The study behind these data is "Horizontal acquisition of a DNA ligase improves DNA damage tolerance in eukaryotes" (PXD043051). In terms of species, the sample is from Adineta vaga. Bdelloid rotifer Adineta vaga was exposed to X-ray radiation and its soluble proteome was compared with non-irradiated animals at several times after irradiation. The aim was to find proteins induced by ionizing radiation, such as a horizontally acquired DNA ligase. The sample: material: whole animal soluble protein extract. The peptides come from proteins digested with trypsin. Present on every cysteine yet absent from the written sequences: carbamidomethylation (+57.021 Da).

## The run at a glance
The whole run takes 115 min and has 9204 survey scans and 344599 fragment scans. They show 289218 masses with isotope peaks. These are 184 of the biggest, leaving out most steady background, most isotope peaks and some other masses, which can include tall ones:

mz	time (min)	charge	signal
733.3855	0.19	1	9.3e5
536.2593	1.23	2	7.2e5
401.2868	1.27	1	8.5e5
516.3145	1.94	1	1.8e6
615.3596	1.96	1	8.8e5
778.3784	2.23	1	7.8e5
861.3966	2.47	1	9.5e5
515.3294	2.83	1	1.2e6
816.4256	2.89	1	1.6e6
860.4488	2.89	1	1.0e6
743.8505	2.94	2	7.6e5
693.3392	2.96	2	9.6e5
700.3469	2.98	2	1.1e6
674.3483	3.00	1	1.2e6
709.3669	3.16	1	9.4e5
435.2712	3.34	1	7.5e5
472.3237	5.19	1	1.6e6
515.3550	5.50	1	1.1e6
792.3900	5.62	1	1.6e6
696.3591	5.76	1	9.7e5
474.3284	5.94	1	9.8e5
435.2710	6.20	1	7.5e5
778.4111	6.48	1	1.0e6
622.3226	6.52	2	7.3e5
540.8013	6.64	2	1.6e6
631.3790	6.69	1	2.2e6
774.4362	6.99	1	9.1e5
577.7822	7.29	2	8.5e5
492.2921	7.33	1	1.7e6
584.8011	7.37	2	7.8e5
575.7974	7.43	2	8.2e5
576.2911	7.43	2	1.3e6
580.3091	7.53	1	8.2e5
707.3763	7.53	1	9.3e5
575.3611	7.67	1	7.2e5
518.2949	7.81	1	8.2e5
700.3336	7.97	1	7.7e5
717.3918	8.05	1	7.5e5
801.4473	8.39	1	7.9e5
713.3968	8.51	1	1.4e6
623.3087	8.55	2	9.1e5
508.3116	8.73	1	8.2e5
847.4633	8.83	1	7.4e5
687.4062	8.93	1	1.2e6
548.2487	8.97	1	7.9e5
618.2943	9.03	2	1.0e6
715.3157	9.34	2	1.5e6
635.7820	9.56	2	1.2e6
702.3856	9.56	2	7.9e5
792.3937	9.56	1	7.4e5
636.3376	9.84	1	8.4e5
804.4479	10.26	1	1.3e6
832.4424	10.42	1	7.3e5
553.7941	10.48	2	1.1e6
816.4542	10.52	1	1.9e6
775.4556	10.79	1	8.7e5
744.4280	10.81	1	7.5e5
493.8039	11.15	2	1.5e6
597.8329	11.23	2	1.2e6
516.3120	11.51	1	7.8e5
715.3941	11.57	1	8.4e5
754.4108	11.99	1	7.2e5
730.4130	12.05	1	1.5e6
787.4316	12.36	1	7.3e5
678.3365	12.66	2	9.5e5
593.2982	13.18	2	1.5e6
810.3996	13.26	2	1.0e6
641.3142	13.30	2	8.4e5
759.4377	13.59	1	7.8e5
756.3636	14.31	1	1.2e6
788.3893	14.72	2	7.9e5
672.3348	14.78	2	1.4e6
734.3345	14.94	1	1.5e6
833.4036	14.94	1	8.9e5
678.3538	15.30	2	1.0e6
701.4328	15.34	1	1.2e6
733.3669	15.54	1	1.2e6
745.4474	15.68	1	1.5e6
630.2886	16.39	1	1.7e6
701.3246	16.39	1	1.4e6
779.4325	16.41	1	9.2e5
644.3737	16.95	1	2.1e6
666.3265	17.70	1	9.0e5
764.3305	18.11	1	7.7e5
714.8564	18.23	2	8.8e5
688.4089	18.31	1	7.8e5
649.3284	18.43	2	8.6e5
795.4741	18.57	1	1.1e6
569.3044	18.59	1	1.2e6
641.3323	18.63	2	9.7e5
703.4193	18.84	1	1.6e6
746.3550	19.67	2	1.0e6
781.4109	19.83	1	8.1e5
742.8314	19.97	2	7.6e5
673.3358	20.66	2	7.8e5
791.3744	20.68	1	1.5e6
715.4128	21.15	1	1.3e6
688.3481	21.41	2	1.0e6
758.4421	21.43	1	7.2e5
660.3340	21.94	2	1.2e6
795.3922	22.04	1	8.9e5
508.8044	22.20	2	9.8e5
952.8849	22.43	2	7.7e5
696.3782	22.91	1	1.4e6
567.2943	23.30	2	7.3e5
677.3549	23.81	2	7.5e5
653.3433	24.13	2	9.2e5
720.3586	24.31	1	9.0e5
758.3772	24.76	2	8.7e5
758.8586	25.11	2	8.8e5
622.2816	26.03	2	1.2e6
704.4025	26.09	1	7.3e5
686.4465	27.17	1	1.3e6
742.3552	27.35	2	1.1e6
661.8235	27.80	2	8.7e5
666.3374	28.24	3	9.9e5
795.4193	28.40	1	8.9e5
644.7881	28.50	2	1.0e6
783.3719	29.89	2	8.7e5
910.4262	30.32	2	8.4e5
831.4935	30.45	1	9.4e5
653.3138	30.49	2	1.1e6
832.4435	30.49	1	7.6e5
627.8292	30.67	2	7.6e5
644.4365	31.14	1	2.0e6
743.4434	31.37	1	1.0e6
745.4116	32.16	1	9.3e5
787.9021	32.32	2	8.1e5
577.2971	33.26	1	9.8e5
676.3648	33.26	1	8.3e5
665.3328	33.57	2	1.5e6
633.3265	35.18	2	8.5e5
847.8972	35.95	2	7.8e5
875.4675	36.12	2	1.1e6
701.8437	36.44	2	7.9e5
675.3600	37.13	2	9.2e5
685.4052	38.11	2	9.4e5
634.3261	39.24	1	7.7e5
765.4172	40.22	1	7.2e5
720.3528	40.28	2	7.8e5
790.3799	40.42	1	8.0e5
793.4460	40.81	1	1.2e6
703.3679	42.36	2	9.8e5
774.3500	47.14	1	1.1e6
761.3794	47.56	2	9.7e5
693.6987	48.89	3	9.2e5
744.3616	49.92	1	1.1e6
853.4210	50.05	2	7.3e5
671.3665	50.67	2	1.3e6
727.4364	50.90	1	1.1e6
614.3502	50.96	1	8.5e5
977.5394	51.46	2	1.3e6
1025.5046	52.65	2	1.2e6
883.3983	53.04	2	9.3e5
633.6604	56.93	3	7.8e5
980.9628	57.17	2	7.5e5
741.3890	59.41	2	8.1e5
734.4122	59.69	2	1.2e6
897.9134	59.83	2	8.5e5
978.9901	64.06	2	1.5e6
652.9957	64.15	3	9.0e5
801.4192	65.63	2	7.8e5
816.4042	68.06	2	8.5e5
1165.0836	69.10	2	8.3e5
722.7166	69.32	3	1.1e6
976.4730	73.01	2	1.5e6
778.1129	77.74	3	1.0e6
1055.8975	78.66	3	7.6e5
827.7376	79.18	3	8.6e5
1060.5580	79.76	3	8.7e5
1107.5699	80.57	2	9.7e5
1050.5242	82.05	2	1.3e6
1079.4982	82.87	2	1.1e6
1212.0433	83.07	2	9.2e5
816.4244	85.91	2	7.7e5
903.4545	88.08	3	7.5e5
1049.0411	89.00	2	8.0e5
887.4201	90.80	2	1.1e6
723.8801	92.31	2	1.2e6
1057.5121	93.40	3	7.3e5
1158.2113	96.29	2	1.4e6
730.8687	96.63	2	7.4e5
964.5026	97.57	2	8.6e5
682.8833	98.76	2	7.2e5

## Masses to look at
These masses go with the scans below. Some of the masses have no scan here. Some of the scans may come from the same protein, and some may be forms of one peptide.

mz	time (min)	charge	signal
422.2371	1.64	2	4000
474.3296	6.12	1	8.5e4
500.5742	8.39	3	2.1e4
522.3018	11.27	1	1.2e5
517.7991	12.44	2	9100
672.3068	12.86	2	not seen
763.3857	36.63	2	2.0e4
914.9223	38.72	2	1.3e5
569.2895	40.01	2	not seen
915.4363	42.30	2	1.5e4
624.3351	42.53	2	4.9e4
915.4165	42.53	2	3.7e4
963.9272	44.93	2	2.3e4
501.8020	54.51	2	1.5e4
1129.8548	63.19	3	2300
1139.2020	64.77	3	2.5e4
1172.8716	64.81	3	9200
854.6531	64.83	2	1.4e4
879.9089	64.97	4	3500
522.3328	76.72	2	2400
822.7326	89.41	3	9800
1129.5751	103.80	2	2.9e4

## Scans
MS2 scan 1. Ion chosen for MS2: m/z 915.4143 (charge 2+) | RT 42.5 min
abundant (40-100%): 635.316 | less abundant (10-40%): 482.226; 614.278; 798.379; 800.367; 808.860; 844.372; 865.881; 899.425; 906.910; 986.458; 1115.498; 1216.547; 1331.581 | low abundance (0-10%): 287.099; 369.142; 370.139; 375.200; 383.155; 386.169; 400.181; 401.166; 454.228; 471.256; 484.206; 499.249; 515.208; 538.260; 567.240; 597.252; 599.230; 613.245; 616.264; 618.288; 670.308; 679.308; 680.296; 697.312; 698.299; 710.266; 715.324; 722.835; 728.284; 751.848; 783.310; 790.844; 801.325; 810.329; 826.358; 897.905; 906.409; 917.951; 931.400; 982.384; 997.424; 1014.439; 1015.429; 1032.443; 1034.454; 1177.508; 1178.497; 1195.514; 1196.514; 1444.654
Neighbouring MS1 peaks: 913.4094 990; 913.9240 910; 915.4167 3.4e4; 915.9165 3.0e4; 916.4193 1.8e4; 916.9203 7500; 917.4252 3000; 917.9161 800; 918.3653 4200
Ions assigned: y3 +EAR 375.200; y4 +Y 538.260; y5 +P 635.316; y6 +Y 798.379; y8 +TS 986.458; y9 +E 1115.498; y10 +T 1216.547; y11 +D 1331.581; y12 +I 1444.654; y12++ 722.835; y14++ +N(+0.98)G 808.860; y15++ +N 865.881; b4 386.169; b5 +I 499.249; b6 +D 614.278; b7 +T 715.324; b8 +E 844.372; b10 +TS 1032.443; b11 +Y 1195.514; y5-NH3 618.288; b4-NH3 369.142; b5-NH3 482.226; b6-NH3 597.252; b7-H2O 697.312; b7-NH3 698.299; b8-H2O 826.358; b10-H2O 1014.439; b10-NH3 1015.429; b11-H2O 1177.508; b11-NH3 1178.497; a5 471.256; precursor-H2O++ 906.409; precursor-NH3++ 906.910; NN(+0.98)G internal 287.099; NN(+0.98)GI internal 400.181; N(+0.98)GID internal 401.166; b11 isotope 1196.514
Suggested sequence: VNN(+0.98)GIDTETSYPYEAR, favoured; else VNN(+0.98)GIDTESTYPYEAR, outside chance; else VN(+0.98)NGIDTETSYPYEAR, outside chance

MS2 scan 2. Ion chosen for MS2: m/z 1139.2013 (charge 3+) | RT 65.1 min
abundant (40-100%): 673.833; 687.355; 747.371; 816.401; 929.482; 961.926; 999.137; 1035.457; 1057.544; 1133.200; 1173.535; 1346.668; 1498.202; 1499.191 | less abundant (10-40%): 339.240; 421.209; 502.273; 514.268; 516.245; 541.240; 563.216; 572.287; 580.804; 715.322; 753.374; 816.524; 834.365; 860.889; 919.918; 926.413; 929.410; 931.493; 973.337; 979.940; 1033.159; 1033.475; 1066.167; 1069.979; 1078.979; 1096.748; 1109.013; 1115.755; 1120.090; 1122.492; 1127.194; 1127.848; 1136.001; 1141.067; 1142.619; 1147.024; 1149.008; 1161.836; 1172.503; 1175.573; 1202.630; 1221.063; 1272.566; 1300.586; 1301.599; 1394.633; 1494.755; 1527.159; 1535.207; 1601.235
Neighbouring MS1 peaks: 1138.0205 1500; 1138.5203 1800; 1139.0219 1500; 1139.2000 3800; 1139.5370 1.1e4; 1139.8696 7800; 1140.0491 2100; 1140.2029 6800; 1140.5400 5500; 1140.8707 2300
Ions assigned: no ion series assigned
Suggested sequence: no peptide assigned

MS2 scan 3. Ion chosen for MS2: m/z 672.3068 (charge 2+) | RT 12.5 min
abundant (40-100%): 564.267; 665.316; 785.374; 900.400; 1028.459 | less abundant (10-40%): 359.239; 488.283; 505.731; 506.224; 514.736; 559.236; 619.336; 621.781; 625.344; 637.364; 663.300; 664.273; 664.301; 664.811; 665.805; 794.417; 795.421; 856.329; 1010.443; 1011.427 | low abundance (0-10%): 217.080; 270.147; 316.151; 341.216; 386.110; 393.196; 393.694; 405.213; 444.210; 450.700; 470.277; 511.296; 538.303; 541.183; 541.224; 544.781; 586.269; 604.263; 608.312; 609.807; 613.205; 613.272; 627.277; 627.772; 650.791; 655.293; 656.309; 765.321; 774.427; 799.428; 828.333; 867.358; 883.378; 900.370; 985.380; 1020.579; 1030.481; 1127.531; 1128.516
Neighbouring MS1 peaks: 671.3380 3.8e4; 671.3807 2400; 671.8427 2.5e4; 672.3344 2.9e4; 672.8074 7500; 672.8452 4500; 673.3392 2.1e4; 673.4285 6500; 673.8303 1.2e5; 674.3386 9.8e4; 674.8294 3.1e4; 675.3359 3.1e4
Ions assigned: no ion series assigned
Suggested sequence: no confident match

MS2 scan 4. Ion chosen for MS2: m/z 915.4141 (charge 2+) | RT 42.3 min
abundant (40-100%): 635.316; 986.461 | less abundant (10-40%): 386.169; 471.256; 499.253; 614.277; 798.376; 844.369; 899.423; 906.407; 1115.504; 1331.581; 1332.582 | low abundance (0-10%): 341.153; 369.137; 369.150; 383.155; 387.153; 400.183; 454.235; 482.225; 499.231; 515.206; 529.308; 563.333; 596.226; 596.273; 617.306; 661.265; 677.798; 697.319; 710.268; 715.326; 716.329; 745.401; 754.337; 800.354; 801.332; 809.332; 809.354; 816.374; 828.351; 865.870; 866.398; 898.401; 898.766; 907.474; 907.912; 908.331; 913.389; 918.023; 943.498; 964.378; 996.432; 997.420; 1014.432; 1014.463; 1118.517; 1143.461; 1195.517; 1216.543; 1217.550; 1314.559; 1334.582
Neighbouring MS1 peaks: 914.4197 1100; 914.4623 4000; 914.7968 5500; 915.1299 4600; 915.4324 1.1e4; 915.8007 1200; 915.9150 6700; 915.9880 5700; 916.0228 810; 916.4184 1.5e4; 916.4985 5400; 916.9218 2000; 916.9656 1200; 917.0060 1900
Ions assigned: y5 635.316; y6 +Y 798.376; y8 +TS 986.461; y9 +E 1115.504; y10 +T 1216.543; y11 +D 1331.581; y15++ 865.870; b4 386.169; b5 +I 499.253; b6 +D 614.277; b7 +T 715.326; b8 +E 844.369; b11 +TSY 1195.517; y5-H2O 617.306; y11-NH3 1314.559; y14-NH3++ 800.354; b4-NH3 369.137; b5-NH3 482.225; b6-H2O 596.273; b7-H2O 697.319; b10-H2O 1014.432; a5 471.256; a8 816.374; precursor-H2O++ 906.407; NN(+0.98)GI internal 400.183; y10 isotope 1217.550; y11 isotope 1332.582
Suggested sequence: VNN(+0.98)GIDTETSYPYEAR, favoured; else VN(+0.98)NGIDTETSYPYEAR, outside chance
The doubt is over which residue is modified.

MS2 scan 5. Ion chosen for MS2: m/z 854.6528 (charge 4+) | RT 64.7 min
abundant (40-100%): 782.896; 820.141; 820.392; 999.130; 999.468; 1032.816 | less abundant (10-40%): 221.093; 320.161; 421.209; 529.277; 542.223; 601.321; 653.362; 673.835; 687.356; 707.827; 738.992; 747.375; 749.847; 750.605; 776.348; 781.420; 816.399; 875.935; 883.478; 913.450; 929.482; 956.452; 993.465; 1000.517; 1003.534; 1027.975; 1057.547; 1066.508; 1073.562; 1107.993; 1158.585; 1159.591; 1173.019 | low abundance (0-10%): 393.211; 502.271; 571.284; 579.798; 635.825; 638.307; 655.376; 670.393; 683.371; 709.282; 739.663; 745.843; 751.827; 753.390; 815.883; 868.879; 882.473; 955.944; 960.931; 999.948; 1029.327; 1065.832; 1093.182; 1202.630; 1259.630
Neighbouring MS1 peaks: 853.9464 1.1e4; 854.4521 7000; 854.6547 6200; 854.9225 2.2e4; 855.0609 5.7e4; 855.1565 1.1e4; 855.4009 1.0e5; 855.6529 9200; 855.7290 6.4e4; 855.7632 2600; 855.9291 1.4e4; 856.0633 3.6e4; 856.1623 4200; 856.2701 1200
Ions assigned: no ion series assigned
Suggested sequence: no peptide assigned

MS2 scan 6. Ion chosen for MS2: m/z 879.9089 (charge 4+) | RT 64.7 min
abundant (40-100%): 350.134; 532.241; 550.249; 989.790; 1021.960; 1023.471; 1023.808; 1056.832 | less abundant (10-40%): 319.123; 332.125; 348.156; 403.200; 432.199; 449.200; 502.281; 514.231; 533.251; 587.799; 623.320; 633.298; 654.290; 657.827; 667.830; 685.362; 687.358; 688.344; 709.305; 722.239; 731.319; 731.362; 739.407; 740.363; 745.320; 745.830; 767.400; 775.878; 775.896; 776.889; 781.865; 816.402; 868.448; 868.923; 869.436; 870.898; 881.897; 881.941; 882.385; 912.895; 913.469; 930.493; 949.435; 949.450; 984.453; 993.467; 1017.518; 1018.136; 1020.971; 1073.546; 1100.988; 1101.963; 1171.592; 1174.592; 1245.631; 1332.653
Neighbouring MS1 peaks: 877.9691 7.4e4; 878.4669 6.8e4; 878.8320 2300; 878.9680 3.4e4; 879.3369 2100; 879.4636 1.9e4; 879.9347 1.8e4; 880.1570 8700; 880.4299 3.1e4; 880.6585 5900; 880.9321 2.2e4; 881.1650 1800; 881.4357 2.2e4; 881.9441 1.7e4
Ions assigned: y4 502.281; y6 +GQ 687.358; y7 +E 816.402; y10 +GSL 1073.546; y11 +T 1174.592; y11++ 587.799; y12 +A 1245.631; y12++ 623.320; y13 +S 1332.653; y14++ +F 740.363; y15++ +A 775.878; y16++ +W 868.923; y19++ +GSC 1020.971; y20++ +C 1100.988; y27+++ 989.790; y28+++ +T 1023.471; b3 +EGY 350.134; b4 +V 449.200; b5 +T 550.249; y13-H2O++ 657.827; y14-H2O++ 731.362; b3-H2O 332.125; b5-H2O 532.241; b16-H2O++ 881.897; b16-NH3++ 882.385; y28+++ isotope 1023.808
Suggested sequence: EGYVTPIKDQGQCGSCWAFSATGSLEGQHFAK, probable

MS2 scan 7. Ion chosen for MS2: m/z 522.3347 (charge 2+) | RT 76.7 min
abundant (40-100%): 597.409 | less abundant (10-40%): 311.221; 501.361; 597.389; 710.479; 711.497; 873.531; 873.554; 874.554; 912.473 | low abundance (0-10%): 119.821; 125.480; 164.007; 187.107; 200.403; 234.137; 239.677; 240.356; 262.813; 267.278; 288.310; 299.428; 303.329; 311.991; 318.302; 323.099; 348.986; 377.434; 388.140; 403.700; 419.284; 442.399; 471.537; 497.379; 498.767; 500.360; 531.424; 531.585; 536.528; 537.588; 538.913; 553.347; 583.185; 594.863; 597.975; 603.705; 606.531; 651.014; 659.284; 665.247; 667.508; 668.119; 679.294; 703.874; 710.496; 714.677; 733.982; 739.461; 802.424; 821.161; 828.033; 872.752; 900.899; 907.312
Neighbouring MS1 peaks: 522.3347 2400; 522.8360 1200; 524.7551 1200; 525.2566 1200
Ions assigned: y4 500.360; y5 +P 597.409; y6 +L 710.496; y7 +Y 873.554
Suggested sequence: GIYLPLVLR, uncertain

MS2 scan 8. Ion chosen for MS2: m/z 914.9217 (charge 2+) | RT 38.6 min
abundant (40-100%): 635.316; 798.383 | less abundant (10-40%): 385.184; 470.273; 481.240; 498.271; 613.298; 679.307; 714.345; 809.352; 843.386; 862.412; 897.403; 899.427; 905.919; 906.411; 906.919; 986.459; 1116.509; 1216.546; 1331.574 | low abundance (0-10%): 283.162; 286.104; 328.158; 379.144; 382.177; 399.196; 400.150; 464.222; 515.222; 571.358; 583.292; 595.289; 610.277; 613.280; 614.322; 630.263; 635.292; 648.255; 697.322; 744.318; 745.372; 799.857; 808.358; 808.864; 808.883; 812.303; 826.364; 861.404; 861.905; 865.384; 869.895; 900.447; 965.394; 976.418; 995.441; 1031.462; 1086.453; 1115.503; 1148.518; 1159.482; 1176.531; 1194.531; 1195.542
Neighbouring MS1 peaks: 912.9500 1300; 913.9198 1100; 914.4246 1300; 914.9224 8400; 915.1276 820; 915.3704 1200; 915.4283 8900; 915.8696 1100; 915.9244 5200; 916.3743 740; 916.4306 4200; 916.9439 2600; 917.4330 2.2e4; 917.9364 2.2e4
Ions assigned: y5 635.316; y6 +Y 798.383; y8 +TS 986.459; y9 +E 1115.503; y10 +T 1216.546; y11 +D 1331.574; y14++ +NGI 808.358; y15++ +N 865.384; b3 +VNN 328.158; b4 +G 385.184; b5 +I 498.271; b6 +D 613.298; b7 +T 714.345; b8 +E 843.386; b10 +TS 1031.462; b11 +Y 1194.531; y14-NH3++ 799.857; b5-NH3 481.240; b6-H2O 595.289; b7-NH3 697.322; b8-NH3 826.364; b11-H2O 1176.531; a5 470.273; precursor-H2O++ 905.919; precursor-NH3++ 906.411; NNGI internal 399.196; y14++ isotope 808.864; precursor-NH3++ isotope 906.919; b11 isotope 1195.542
Suggested sequence: VNNGIDTETSYPYEAR, probable

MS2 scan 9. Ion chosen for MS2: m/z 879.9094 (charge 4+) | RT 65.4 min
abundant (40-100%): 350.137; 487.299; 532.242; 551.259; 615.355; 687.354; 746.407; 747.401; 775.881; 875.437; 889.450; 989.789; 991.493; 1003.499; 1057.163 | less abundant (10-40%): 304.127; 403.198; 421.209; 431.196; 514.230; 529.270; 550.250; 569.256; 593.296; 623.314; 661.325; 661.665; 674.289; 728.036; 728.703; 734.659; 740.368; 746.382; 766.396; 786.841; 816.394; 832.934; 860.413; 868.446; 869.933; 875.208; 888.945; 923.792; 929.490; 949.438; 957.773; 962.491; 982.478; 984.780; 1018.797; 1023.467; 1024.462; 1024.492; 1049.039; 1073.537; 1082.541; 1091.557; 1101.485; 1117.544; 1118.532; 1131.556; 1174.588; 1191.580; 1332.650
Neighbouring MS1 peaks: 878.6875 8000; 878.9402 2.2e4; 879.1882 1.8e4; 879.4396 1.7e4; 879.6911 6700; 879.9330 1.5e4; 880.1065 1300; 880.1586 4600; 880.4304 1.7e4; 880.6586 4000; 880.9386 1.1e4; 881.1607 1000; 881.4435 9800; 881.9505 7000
The same precursor as scan 6. Shared peaks include that scan's y10, y11, y12++, y13, y14++, y15++, y27+++ and y28+++.
Ions assigned: y6 687.354; y7 +E 816.394; y8 +L 929.490; y10 +GS 1073.537; y11 +T 1174.588; y12++ +A 623.314; y13 +S 1332.650; y14++ +F 740.368; y15++ +A 775.881; y27+++ 989.789; y28+++ +T 1023.467; b3 +EGY 350.137; b5 +VT 550.250; b9 1003.499; b10 +Q 1131.556; y16-NH3++ 860.413; b4-H2O 431.196; b5-H2O 532.242; GYVT internal 421.209
Suggested sequence: EGYVTPIKDQGQCGSCWAFSATGSLEGQHFAK, probable

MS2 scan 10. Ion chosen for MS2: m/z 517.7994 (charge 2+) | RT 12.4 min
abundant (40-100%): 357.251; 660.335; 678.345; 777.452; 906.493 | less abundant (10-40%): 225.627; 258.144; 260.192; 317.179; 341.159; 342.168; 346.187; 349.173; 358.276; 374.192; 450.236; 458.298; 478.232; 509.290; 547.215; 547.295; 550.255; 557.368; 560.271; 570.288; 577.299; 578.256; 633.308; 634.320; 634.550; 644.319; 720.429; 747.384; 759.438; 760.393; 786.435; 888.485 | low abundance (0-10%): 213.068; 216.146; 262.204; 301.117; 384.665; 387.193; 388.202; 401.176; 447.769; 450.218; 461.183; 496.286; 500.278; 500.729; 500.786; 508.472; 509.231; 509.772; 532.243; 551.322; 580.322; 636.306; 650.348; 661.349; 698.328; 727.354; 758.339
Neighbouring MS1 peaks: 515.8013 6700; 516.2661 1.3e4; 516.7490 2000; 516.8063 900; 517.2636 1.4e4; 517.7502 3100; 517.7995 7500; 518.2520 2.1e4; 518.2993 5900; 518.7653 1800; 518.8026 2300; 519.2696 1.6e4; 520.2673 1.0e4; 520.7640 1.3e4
Ions assigned: y3 +PIK 357.251; y4 +T 458.298; y5 +V 557.368; y6 +Y 720.429; y7 +G 777.452; y8 +E 906.493; b2 +KE 258.144; b4 +GY 478.232; b5 +V 577.299; b6 +T 678.345; b7++ +P 388.202; b8 +I 888.485; y7-H2O 759.438; b5-NH3 560.271; b6-H2O 660.335; a4 450.236; a6 650.348; precursor-NH3++ 509.290
Suggested sequence: KEGYVTPIK, secure

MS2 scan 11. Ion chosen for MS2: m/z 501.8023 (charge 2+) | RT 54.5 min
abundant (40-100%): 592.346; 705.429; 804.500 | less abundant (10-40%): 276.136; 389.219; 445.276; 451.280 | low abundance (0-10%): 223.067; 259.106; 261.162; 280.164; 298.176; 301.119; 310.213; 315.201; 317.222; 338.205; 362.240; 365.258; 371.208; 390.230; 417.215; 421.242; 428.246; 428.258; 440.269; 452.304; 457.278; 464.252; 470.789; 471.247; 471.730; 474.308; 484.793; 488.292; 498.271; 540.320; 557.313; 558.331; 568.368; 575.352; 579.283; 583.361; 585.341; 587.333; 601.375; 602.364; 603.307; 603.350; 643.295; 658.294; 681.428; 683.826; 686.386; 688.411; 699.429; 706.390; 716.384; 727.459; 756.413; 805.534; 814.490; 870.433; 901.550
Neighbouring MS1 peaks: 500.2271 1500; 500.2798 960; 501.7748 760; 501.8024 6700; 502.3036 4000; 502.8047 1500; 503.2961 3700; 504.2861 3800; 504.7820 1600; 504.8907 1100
Ions assigned: y3 +LGK 317.222; y4 +Q 445.276; y5 +F 592.346; y6 +L 705.429; y7 +V 804.500; y8 +P 901.550; y8++ 451.280; b3 +TPV 298.176; b5 +LF 558.331; b6 +Q 686.386; y4-NH3 428.246; y6-NH3 688.411; b3-H2O 280.164; b5-H2O 540.320; LF internal 261.162; FQ internal 276.136; PVL internal 310.213; LFQ internal 389.219; PVLF internal 457.278; PVLFQ internal 585.341
Suggested sequence: TPVLFQLGK, secure

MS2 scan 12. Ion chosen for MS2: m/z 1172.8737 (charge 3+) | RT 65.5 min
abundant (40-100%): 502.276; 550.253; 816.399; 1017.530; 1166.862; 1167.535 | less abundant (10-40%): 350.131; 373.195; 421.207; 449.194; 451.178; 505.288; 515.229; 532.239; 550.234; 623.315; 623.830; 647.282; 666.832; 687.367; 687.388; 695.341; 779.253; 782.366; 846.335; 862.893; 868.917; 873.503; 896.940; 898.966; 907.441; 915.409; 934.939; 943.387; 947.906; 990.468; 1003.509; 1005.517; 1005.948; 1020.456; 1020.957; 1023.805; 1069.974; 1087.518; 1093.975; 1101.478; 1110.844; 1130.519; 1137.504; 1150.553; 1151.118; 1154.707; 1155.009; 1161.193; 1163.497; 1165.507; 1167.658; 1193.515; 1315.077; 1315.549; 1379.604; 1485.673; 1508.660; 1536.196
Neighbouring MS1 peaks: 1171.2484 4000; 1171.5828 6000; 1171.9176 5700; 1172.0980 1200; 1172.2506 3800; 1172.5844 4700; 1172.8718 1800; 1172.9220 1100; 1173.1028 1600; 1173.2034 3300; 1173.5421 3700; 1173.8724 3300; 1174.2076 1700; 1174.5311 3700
The same neutral mass as scan 6, in a different charge state. The peaks in common include scan 6's b4, b5, y4, y6, y7, y12++, y16++ and y19++.
Ions assigned: y4 502.276; y6 +GQ 687.367; y7 +E 816.399; y12++ 623.315; y13++ +S 666.832; y16++ +WAF 868.917; y19++ +GSC 1020.957; y22++ +GQC 1193.515; y24++ +DQ 1315.077; y30+++ 1110.844; b3 +EGY 350.131; b4 +V 449.194; b5 +T 550.253; b9 1003.509; b5-H2O 532.239; b21-NH3++ 1163.497; a4 421.207; precursor-H2O+++ 1166.862
Suggested sequence: EGYVTPIKDQGQCGSCWAFSATGSLEGQHFAK, probable

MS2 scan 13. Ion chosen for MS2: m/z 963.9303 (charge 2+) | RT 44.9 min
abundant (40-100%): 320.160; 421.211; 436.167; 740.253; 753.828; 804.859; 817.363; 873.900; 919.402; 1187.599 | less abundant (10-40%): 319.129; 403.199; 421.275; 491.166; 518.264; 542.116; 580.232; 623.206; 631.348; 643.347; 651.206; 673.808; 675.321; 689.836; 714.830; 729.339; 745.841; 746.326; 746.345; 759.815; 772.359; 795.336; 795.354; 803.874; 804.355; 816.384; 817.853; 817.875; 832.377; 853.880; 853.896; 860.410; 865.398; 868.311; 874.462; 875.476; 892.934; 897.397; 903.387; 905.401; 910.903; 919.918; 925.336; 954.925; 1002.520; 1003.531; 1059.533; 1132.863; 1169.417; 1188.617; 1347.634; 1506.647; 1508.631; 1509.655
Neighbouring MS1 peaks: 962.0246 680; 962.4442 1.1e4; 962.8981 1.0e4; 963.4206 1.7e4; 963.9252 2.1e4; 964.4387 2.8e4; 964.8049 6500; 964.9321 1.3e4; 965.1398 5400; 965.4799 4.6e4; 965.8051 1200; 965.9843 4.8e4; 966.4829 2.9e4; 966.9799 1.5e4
Ions assigned: y3 +CWA 436.167; y6 +CGS 740.253; y7 +Q 868.311; y8 +G 925.336; y13 1506.647; y13++ 753.828; y14++ +T 804.355; y15++ +V 853.880; b3 +GYV 320.160; b4 +T 421.211; b5 +P 518.264; b6 +I 631.348; b8 +KD 874.462; b9 +Q 1002.520; b10 +G 1059.533; b11 +Q 1187.599; b12 +C 1347.634; b14++ +GS 746.345; b16++ +CW 919.402; y14-H2O++ 795.336; b4-H2O 403.199; b15-H2O++ 817.363; b15-NH3++ 817.853; b16-NH3++ 910.903; precursor-H2O++ 954.925
Suggested sequence: GYVTPIKDQGQCGSCWA, secure

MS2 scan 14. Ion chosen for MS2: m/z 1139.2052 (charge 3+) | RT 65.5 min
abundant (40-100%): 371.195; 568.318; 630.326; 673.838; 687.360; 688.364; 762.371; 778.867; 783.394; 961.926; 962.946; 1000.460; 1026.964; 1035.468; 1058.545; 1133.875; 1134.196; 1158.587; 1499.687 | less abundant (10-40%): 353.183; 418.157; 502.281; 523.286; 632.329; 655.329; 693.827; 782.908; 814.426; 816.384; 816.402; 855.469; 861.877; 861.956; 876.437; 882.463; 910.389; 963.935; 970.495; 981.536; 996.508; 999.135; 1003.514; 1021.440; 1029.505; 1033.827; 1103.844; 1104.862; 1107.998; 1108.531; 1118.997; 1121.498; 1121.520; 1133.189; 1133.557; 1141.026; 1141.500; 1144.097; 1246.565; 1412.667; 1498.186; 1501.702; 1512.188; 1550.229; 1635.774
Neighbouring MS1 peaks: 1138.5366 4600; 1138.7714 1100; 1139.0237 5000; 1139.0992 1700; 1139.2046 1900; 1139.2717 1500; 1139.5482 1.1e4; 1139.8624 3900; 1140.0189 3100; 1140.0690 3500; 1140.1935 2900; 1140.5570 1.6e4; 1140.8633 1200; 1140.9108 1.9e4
Ions assigned: no ion series assigned
Suggested sequence: no peptide assigned

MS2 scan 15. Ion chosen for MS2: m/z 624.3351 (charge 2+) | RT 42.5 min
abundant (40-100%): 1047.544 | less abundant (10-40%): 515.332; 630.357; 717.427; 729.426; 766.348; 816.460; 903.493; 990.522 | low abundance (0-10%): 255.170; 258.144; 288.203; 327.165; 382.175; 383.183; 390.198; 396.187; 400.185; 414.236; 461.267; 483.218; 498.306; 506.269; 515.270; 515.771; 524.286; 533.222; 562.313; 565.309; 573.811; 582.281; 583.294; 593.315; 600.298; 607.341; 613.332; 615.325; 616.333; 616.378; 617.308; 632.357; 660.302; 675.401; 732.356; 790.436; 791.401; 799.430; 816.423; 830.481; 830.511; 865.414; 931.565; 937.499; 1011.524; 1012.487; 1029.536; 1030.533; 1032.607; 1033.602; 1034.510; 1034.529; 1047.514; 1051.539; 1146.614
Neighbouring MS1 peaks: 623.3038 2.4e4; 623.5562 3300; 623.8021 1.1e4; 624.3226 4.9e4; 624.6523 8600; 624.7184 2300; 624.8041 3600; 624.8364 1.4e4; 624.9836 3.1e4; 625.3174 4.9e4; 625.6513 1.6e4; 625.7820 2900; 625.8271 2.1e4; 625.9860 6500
Ions assigned: y2 +LR 288.203; y4 +NL 515.332; y5 +D 630.357; y6 +V 729.426; y7 +S 816.460; y8 +S 903.493; y9 +S 990.522; y10 +G 1047.544; y11 +V 1146.614; y11++ 573.811; b3 +TVG 258.144; y4-NH3 498.306; y5-NH3 613.332; y7-NH3 799.430; y10-H2O 1029.536; y10-H2O++ 515.270; b4-H2O 327.165; b7-H2O 600.298; precursor-H2O++ 615.325; y10-H2O isotope 1030.533
Suggested sequence: TVGSSSVDNLLR, secure
Probable co-eluting peptide: SFFVGNYEQR [z=2] - b3 382.175; y6 766.348; y7 865.414; y8 1012.487

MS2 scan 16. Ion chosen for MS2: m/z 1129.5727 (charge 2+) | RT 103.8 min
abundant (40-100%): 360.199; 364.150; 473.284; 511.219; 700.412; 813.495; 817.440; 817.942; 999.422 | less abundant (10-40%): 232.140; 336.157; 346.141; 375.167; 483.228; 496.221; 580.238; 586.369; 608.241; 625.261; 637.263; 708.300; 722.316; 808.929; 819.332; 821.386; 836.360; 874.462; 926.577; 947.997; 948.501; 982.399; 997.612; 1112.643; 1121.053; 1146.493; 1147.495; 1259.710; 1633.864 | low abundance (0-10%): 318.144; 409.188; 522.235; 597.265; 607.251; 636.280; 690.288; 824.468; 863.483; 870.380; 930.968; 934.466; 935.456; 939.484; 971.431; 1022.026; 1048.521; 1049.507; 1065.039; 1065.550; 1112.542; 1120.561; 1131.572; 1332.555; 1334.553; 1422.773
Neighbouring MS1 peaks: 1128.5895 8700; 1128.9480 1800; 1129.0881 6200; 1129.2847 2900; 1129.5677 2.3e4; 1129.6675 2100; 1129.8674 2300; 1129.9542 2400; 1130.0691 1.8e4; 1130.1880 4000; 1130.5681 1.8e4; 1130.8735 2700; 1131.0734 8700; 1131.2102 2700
Ions assigned: y2 +GR 232.140; y3 +Q 360.199; y4 +I 473.284; y5 +L 586.369; y6 +N 700.412; y7 +I 813.495; y8 +I 926.577; y9 +A 997.612; y10 +D 1112.643; y11 +F 1259.710; y12 +Y 1422.773; y14 +PN 1633.864; y14++ 817.440; y15++ +N 874.462; y16++ +F 947.997; y18++ +SF 1065.039; b3 +(+42.01)-SSF 364.150; b4 +F 511.219; b5 +N 625.261; b6 +P 722.316; b7 +N 836.360; b8 +Y 999.422; b9 +F 1146.493; b11 +DA 1332.555; y14-NH3++ 808.929; y16-NH3++ 939.484; b3-H2O 346.141; b5-H2O 607.251; b5-NH3 608.241; b7-NH3 819.332; b8-NH3 982.399; a3 336.157; a4 483.228; a5 597.265; a8 971.431; precursor-H2O++ 1120.561; precursor-NH3++ 1121.053; PNY internal 375.167; FFN internal 409.188; SFFN internal 496.221; PNYF internal 522.235; PNYFD internal 637.263; PNYFDA internal 708.300; y14++ isotope 817.942; y16++ isotope 948.501; b9 isotope 1147.495
Suggested sequence: (+42.01)-SSFFNPNYFDAIINLIQGR, secure

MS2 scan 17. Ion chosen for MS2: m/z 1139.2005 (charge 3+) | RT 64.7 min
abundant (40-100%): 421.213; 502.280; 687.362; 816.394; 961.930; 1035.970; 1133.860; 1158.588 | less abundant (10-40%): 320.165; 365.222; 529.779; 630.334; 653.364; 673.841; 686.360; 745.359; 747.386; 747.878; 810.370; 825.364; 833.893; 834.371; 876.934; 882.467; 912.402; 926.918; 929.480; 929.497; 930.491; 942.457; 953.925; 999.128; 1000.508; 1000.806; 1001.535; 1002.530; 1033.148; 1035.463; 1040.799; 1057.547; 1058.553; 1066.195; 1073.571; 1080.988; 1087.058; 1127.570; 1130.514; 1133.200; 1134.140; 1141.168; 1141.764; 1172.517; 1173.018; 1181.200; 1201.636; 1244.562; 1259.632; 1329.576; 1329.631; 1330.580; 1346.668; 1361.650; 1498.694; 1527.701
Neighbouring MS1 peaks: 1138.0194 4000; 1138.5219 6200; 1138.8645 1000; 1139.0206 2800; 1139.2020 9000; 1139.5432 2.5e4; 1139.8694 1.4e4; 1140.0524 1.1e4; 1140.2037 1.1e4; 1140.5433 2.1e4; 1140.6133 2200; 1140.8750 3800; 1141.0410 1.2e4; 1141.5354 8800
Ions assigned: no ion series assigned
Suggested sequence: not identified

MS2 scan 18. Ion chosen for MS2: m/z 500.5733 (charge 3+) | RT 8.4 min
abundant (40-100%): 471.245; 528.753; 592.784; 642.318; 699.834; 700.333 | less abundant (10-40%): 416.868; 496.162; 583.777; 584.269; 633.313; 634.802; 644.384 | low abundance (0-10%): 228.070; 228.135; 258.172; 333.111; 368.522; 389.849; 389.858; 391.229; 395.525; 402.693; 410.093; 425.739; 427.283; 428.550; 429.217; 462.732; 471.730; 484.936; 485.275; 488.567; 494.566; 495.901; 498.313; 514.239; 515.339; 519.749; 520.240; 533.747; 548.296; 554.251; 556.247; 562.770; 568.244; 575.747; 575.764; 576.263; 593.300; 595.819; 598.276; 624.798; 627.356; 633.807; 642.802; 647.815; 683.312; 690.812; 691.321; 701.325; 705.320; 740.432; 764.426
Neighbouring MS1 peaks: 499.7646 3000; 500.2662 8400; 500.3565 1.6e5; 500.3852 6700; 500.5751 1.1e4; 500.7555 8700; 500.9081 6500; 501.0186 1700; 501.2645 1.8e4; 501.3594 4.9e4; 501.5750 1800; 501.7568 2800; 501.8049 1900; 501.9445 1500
Ions assigned: no ion series assigned
Suggested sequence: none found

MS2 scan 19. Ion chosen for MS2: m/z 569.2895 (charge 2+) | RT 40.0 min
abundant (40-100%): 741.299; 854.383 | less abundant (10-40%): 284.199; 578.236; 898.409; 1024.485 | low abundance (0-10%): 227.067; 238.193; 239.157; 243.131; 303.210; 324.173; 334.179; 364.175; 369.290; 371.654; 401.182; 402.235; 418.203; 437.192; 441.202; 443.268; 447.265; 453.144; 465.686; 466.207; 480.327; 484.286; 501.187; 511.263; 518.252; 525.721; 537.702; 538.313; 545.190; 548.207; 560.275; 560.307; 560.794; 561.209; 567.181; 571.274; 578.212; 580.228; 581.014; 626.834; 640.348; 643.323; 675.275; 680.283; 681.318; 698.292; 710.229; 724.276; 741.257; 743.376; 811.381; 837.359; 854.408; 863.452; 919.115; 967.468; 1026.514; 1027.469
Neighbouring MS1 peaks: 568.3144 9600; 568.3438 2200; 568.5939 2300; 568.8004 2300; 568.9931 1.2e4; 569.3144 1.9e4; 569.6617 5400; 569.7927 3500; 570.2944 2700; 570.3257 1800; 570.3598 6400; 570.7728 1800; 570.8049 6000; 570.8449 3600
Ions assigned: y3 +ENR 418.203; y4 +C 578.236; y5 +Y 741.299; y6 +I 854.383; y7 +L 967.468; y8 +G 1024.485; b3 +LGL 284.199; y3-NH3 401.182; y4-NH3 561.209; y5-NH3 724.276; y6-NH3 837.359; YCE internal 453.144
Suggested sequence: LGLIYCENR, secure

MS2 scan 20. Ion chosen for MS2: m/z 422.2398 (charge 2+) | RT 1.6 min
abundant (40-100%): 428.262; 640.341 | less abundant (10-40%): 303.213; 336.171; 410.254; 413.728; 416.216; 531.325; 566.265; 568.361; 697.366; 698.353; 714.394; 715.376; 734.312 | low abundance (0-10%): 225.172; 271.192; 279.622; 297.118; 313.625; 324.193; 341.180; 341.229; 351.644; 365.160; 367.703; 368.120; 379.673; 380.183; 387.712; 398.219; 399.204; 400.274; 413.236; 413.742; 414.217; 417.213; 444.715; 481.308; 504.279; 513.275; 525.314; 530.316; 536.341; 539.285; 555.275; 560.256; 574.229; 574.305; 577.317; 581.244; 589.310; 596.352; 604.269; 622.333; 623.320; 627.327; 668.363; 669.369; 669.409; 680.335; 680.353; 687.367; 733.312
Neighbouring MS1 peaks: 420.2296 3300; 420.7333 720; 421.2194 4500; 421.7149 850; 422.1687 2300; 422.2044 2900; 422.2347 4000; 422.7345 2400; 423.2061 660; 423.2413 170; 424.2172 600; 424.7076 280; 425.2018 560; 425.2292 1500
Ions assigned: y4 416.216; y7 +LAS 687.367; b3 +RLA 341.229; b4 +S 428.262; b5 +P 525.314; b6 +D 640.341; b7 +G 697.366; b4-H2O 410.254; b6-H2O 622.333; b6-NH3 623.320; b7-NH3 680.335; a7 669.369; precursor-H2O++ 413.236; precursor-NH3++ 413.728
Suggested sequence: RLASPDGK, secure

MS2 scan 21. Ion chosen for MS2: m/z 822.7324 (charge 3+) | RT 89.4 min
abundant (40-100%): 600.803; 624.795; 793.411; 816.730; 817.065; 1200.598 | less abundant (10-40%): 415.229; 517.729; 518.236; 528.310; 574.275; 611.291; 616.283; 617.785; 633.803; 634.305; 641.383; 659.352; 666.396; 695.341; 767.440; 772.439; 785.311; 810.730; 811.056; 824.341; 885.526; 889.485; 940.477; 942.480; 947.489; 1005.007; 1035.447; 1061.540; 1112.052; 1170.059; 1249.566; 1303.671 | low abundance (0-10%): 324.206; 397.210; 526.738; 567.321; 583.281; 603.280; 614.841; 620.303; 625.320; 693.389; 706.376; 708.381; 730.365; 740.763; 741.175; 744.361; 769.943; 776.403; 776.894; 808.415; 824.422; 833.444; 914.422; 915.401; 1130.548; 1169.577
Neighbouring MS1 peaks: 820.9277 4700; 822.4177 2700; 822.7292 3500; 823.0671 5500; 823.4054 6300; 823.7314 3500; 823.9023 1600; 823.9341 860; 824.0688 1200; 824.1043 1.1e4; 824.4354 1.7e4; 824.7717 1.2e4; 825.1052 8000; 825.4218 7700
Ions assigned: no ion series assigned
Suggested sequence: none found

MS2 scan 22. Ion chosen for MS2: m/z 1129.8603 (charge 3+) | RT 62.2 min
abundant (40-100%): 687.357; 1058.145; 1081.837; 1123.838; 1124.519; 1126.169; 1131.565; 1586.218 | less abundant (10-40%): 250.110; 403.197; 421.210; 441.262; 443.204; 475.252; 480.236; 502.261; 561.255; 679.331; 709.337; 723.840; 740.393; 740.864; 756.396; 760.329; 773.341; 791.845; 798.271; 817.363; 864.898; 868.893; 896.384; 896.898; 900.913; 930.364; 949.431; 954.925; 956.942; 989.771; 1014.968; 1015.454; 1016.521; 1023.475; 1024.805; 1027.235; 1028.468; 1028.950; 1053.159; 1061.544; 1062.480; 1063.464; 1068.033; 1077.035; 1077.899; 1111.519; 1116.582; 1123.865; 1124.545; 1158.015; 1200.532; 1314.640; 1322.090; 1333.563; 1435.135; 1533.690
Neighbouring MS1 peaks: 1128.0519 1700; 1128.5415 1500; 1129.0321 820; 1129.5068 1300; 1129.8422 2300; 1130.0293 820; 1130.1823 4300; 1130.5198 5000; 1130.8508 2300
Relative to scan 6, this peptide measures about 129.05 Da lighter. The peaks in common include scan 6's y6 and y28+++. Moved by the same mass: scan 6's b5 to 421.210 (b4 here).
Ions assigned: y6 687.357; y9 +SLE 1016.521; y28+++ 1023.475; b4 421.210; b17++ 954.925; b18++ +F 1028.468; b21++ +SAT 1158.015; y13-H2O 1314.640; b4-H2O 403.197; b15-H2O++ 817.363; b19-NH3++ 1063.464; b27-NH3++ 1435.135; precursor-H2O+++ 1123.865
Suggested sequence: GYVTPIKDQGQCGSCWAFSATGSLEGQHFAK, uncertain

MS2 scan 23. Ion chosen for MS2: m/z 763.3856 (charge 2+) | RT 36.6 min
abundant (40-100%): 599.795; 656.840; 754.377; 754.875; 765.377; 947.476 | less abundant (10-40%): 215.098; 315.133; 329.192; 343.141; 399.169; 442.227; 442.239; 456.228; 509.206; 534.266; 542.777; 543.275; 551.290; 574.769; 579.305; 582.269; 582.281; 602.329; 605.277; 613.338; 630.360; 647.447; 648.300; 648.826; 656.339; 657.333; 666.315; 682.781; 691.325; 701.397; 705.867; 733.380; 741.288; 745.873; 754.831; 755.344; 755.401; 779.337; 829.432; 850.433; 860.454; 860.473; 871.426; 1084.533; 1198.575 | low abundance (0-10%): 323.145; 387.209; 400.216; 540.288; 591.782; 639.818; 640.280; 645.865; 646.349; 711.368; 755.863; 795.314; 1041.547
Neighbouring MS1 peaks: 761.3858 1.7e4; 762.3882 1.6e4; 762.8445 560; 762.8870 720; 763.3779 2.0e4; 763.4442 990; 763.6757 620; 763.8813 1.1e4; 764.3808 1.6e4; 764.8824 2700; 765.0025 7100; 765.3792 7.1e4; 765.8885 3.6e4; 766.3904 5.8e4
Ions assigned: no ion series assigned
Suggested sequence: unidentified

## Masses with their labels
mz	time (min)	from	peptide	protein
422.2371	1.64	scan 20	RLASPDGK	acylaminoacyl-peptidase (A0A814MMD3)
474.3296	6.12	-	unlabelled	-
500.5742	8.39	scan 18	unlabelled	-
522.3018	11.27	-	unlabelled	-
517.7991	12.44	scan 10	KEGYVTPIK	a variant or close relative of Peptidase C1A papain C-terminal domain-containing protein (A0A815RQ64)
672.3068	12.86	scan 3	unlabelled	-
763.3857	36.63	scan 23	unlabelled	-
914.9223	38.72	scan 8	VNNGIDTETSYPYEAR	a variant or close relative of Peptidase C1A papain C-terminal domain-containing protein (A0A815RQ64)
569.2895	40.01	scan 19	LGLIYCENR	acylaminoacyl-peptidase (A0A814MMD3)
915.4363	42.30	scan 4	VNN(+0.98)GIDTETSYPYEAR (site uncertain)	a variant or close relative of Peptidase C1A papain C-terminal domain-containing protein (A0A815RQ64)
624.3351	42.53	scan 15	TVGSSSVDNLLR	Uncharacterized protein (A0A814VR96)
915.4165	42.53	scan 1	VNN(+0.98)GIDTETSYPYEAR (uncertain)	a variant or close relative of Peptidase C1A papain C-terminal domain-containing protein (A0A815RQ64), if the peptide is right
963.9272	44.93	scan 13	GYVTPIKDQGQCGSCWA	a variant or close relative of Peptidase C1A papain C-terminal domain-containing protein (A0A815RQ64)
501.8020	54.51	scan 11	TPVLFQLGK	acylaminoacyl-peptidase (A0A814MMD3)
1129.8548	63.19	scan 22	GYVTPIKDQGQCGSCWAFSATGSLEGQHFAK (uncertain)	a variant or close relative of Peptidase C1A papain C-terminal domain-containing protein (A0A815RQ64), if the peptide is right
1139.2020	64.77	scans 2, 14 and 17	unlabelled	-
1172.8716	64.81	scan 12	EGYVTPIKDQGQCGSCWAFSATGSLEGQHFAK	a variant or close relative of Peptidase C1A papain C-terminal domain-containing protein (A0A815RQ64)
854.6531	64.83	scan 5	unlabelled	-
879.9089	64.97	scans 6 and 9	EGYVTPIKDQGQCGSCWAFSATGSLEGQHFAK	a variant or close relative of Peptidase C1A papain C-terminal domain-containing protein (A0A815RQ64)
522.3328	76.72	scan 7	GIYLPLVLR (uncertain)	acylaminoacyl-peptidase (A0A814MMD3), if the peptide is right
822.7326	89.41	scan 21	unlabelled	-
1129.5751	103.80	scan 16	(+42.01)-SSFFNPNYFDAIINLIQGR	Uncharacterized protein (A0A814VR96)

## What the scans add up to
- Scans 4, 6, 8, 9, 10, 12 and 13: 4 peptides of Peptidase C1A papain C-terminal domain-containing protein (XAT740_LOCUS38536, A0A815RQ64, Adineta ricciae) or of its close relatives. Scans 1 and 22 may belong here too.
- Scans 11, 19 and 20: 3 peptides of acylaminoacyl-peptidase (XAT740_LOCUS17286, A0A814MMD3, Adineta ricciae). These scans cover residues 89-96, 250-258 and 661-669 of its 729 residues. Scan 7 may belong here too.
- Scans 15 and 16: 2 peptides of Uncharacterized protein (IZO911_LOCUS21835, A0A814VR96, Adineta steineri). These scans cover residues 2-20 and 96-107 of its 147 residues.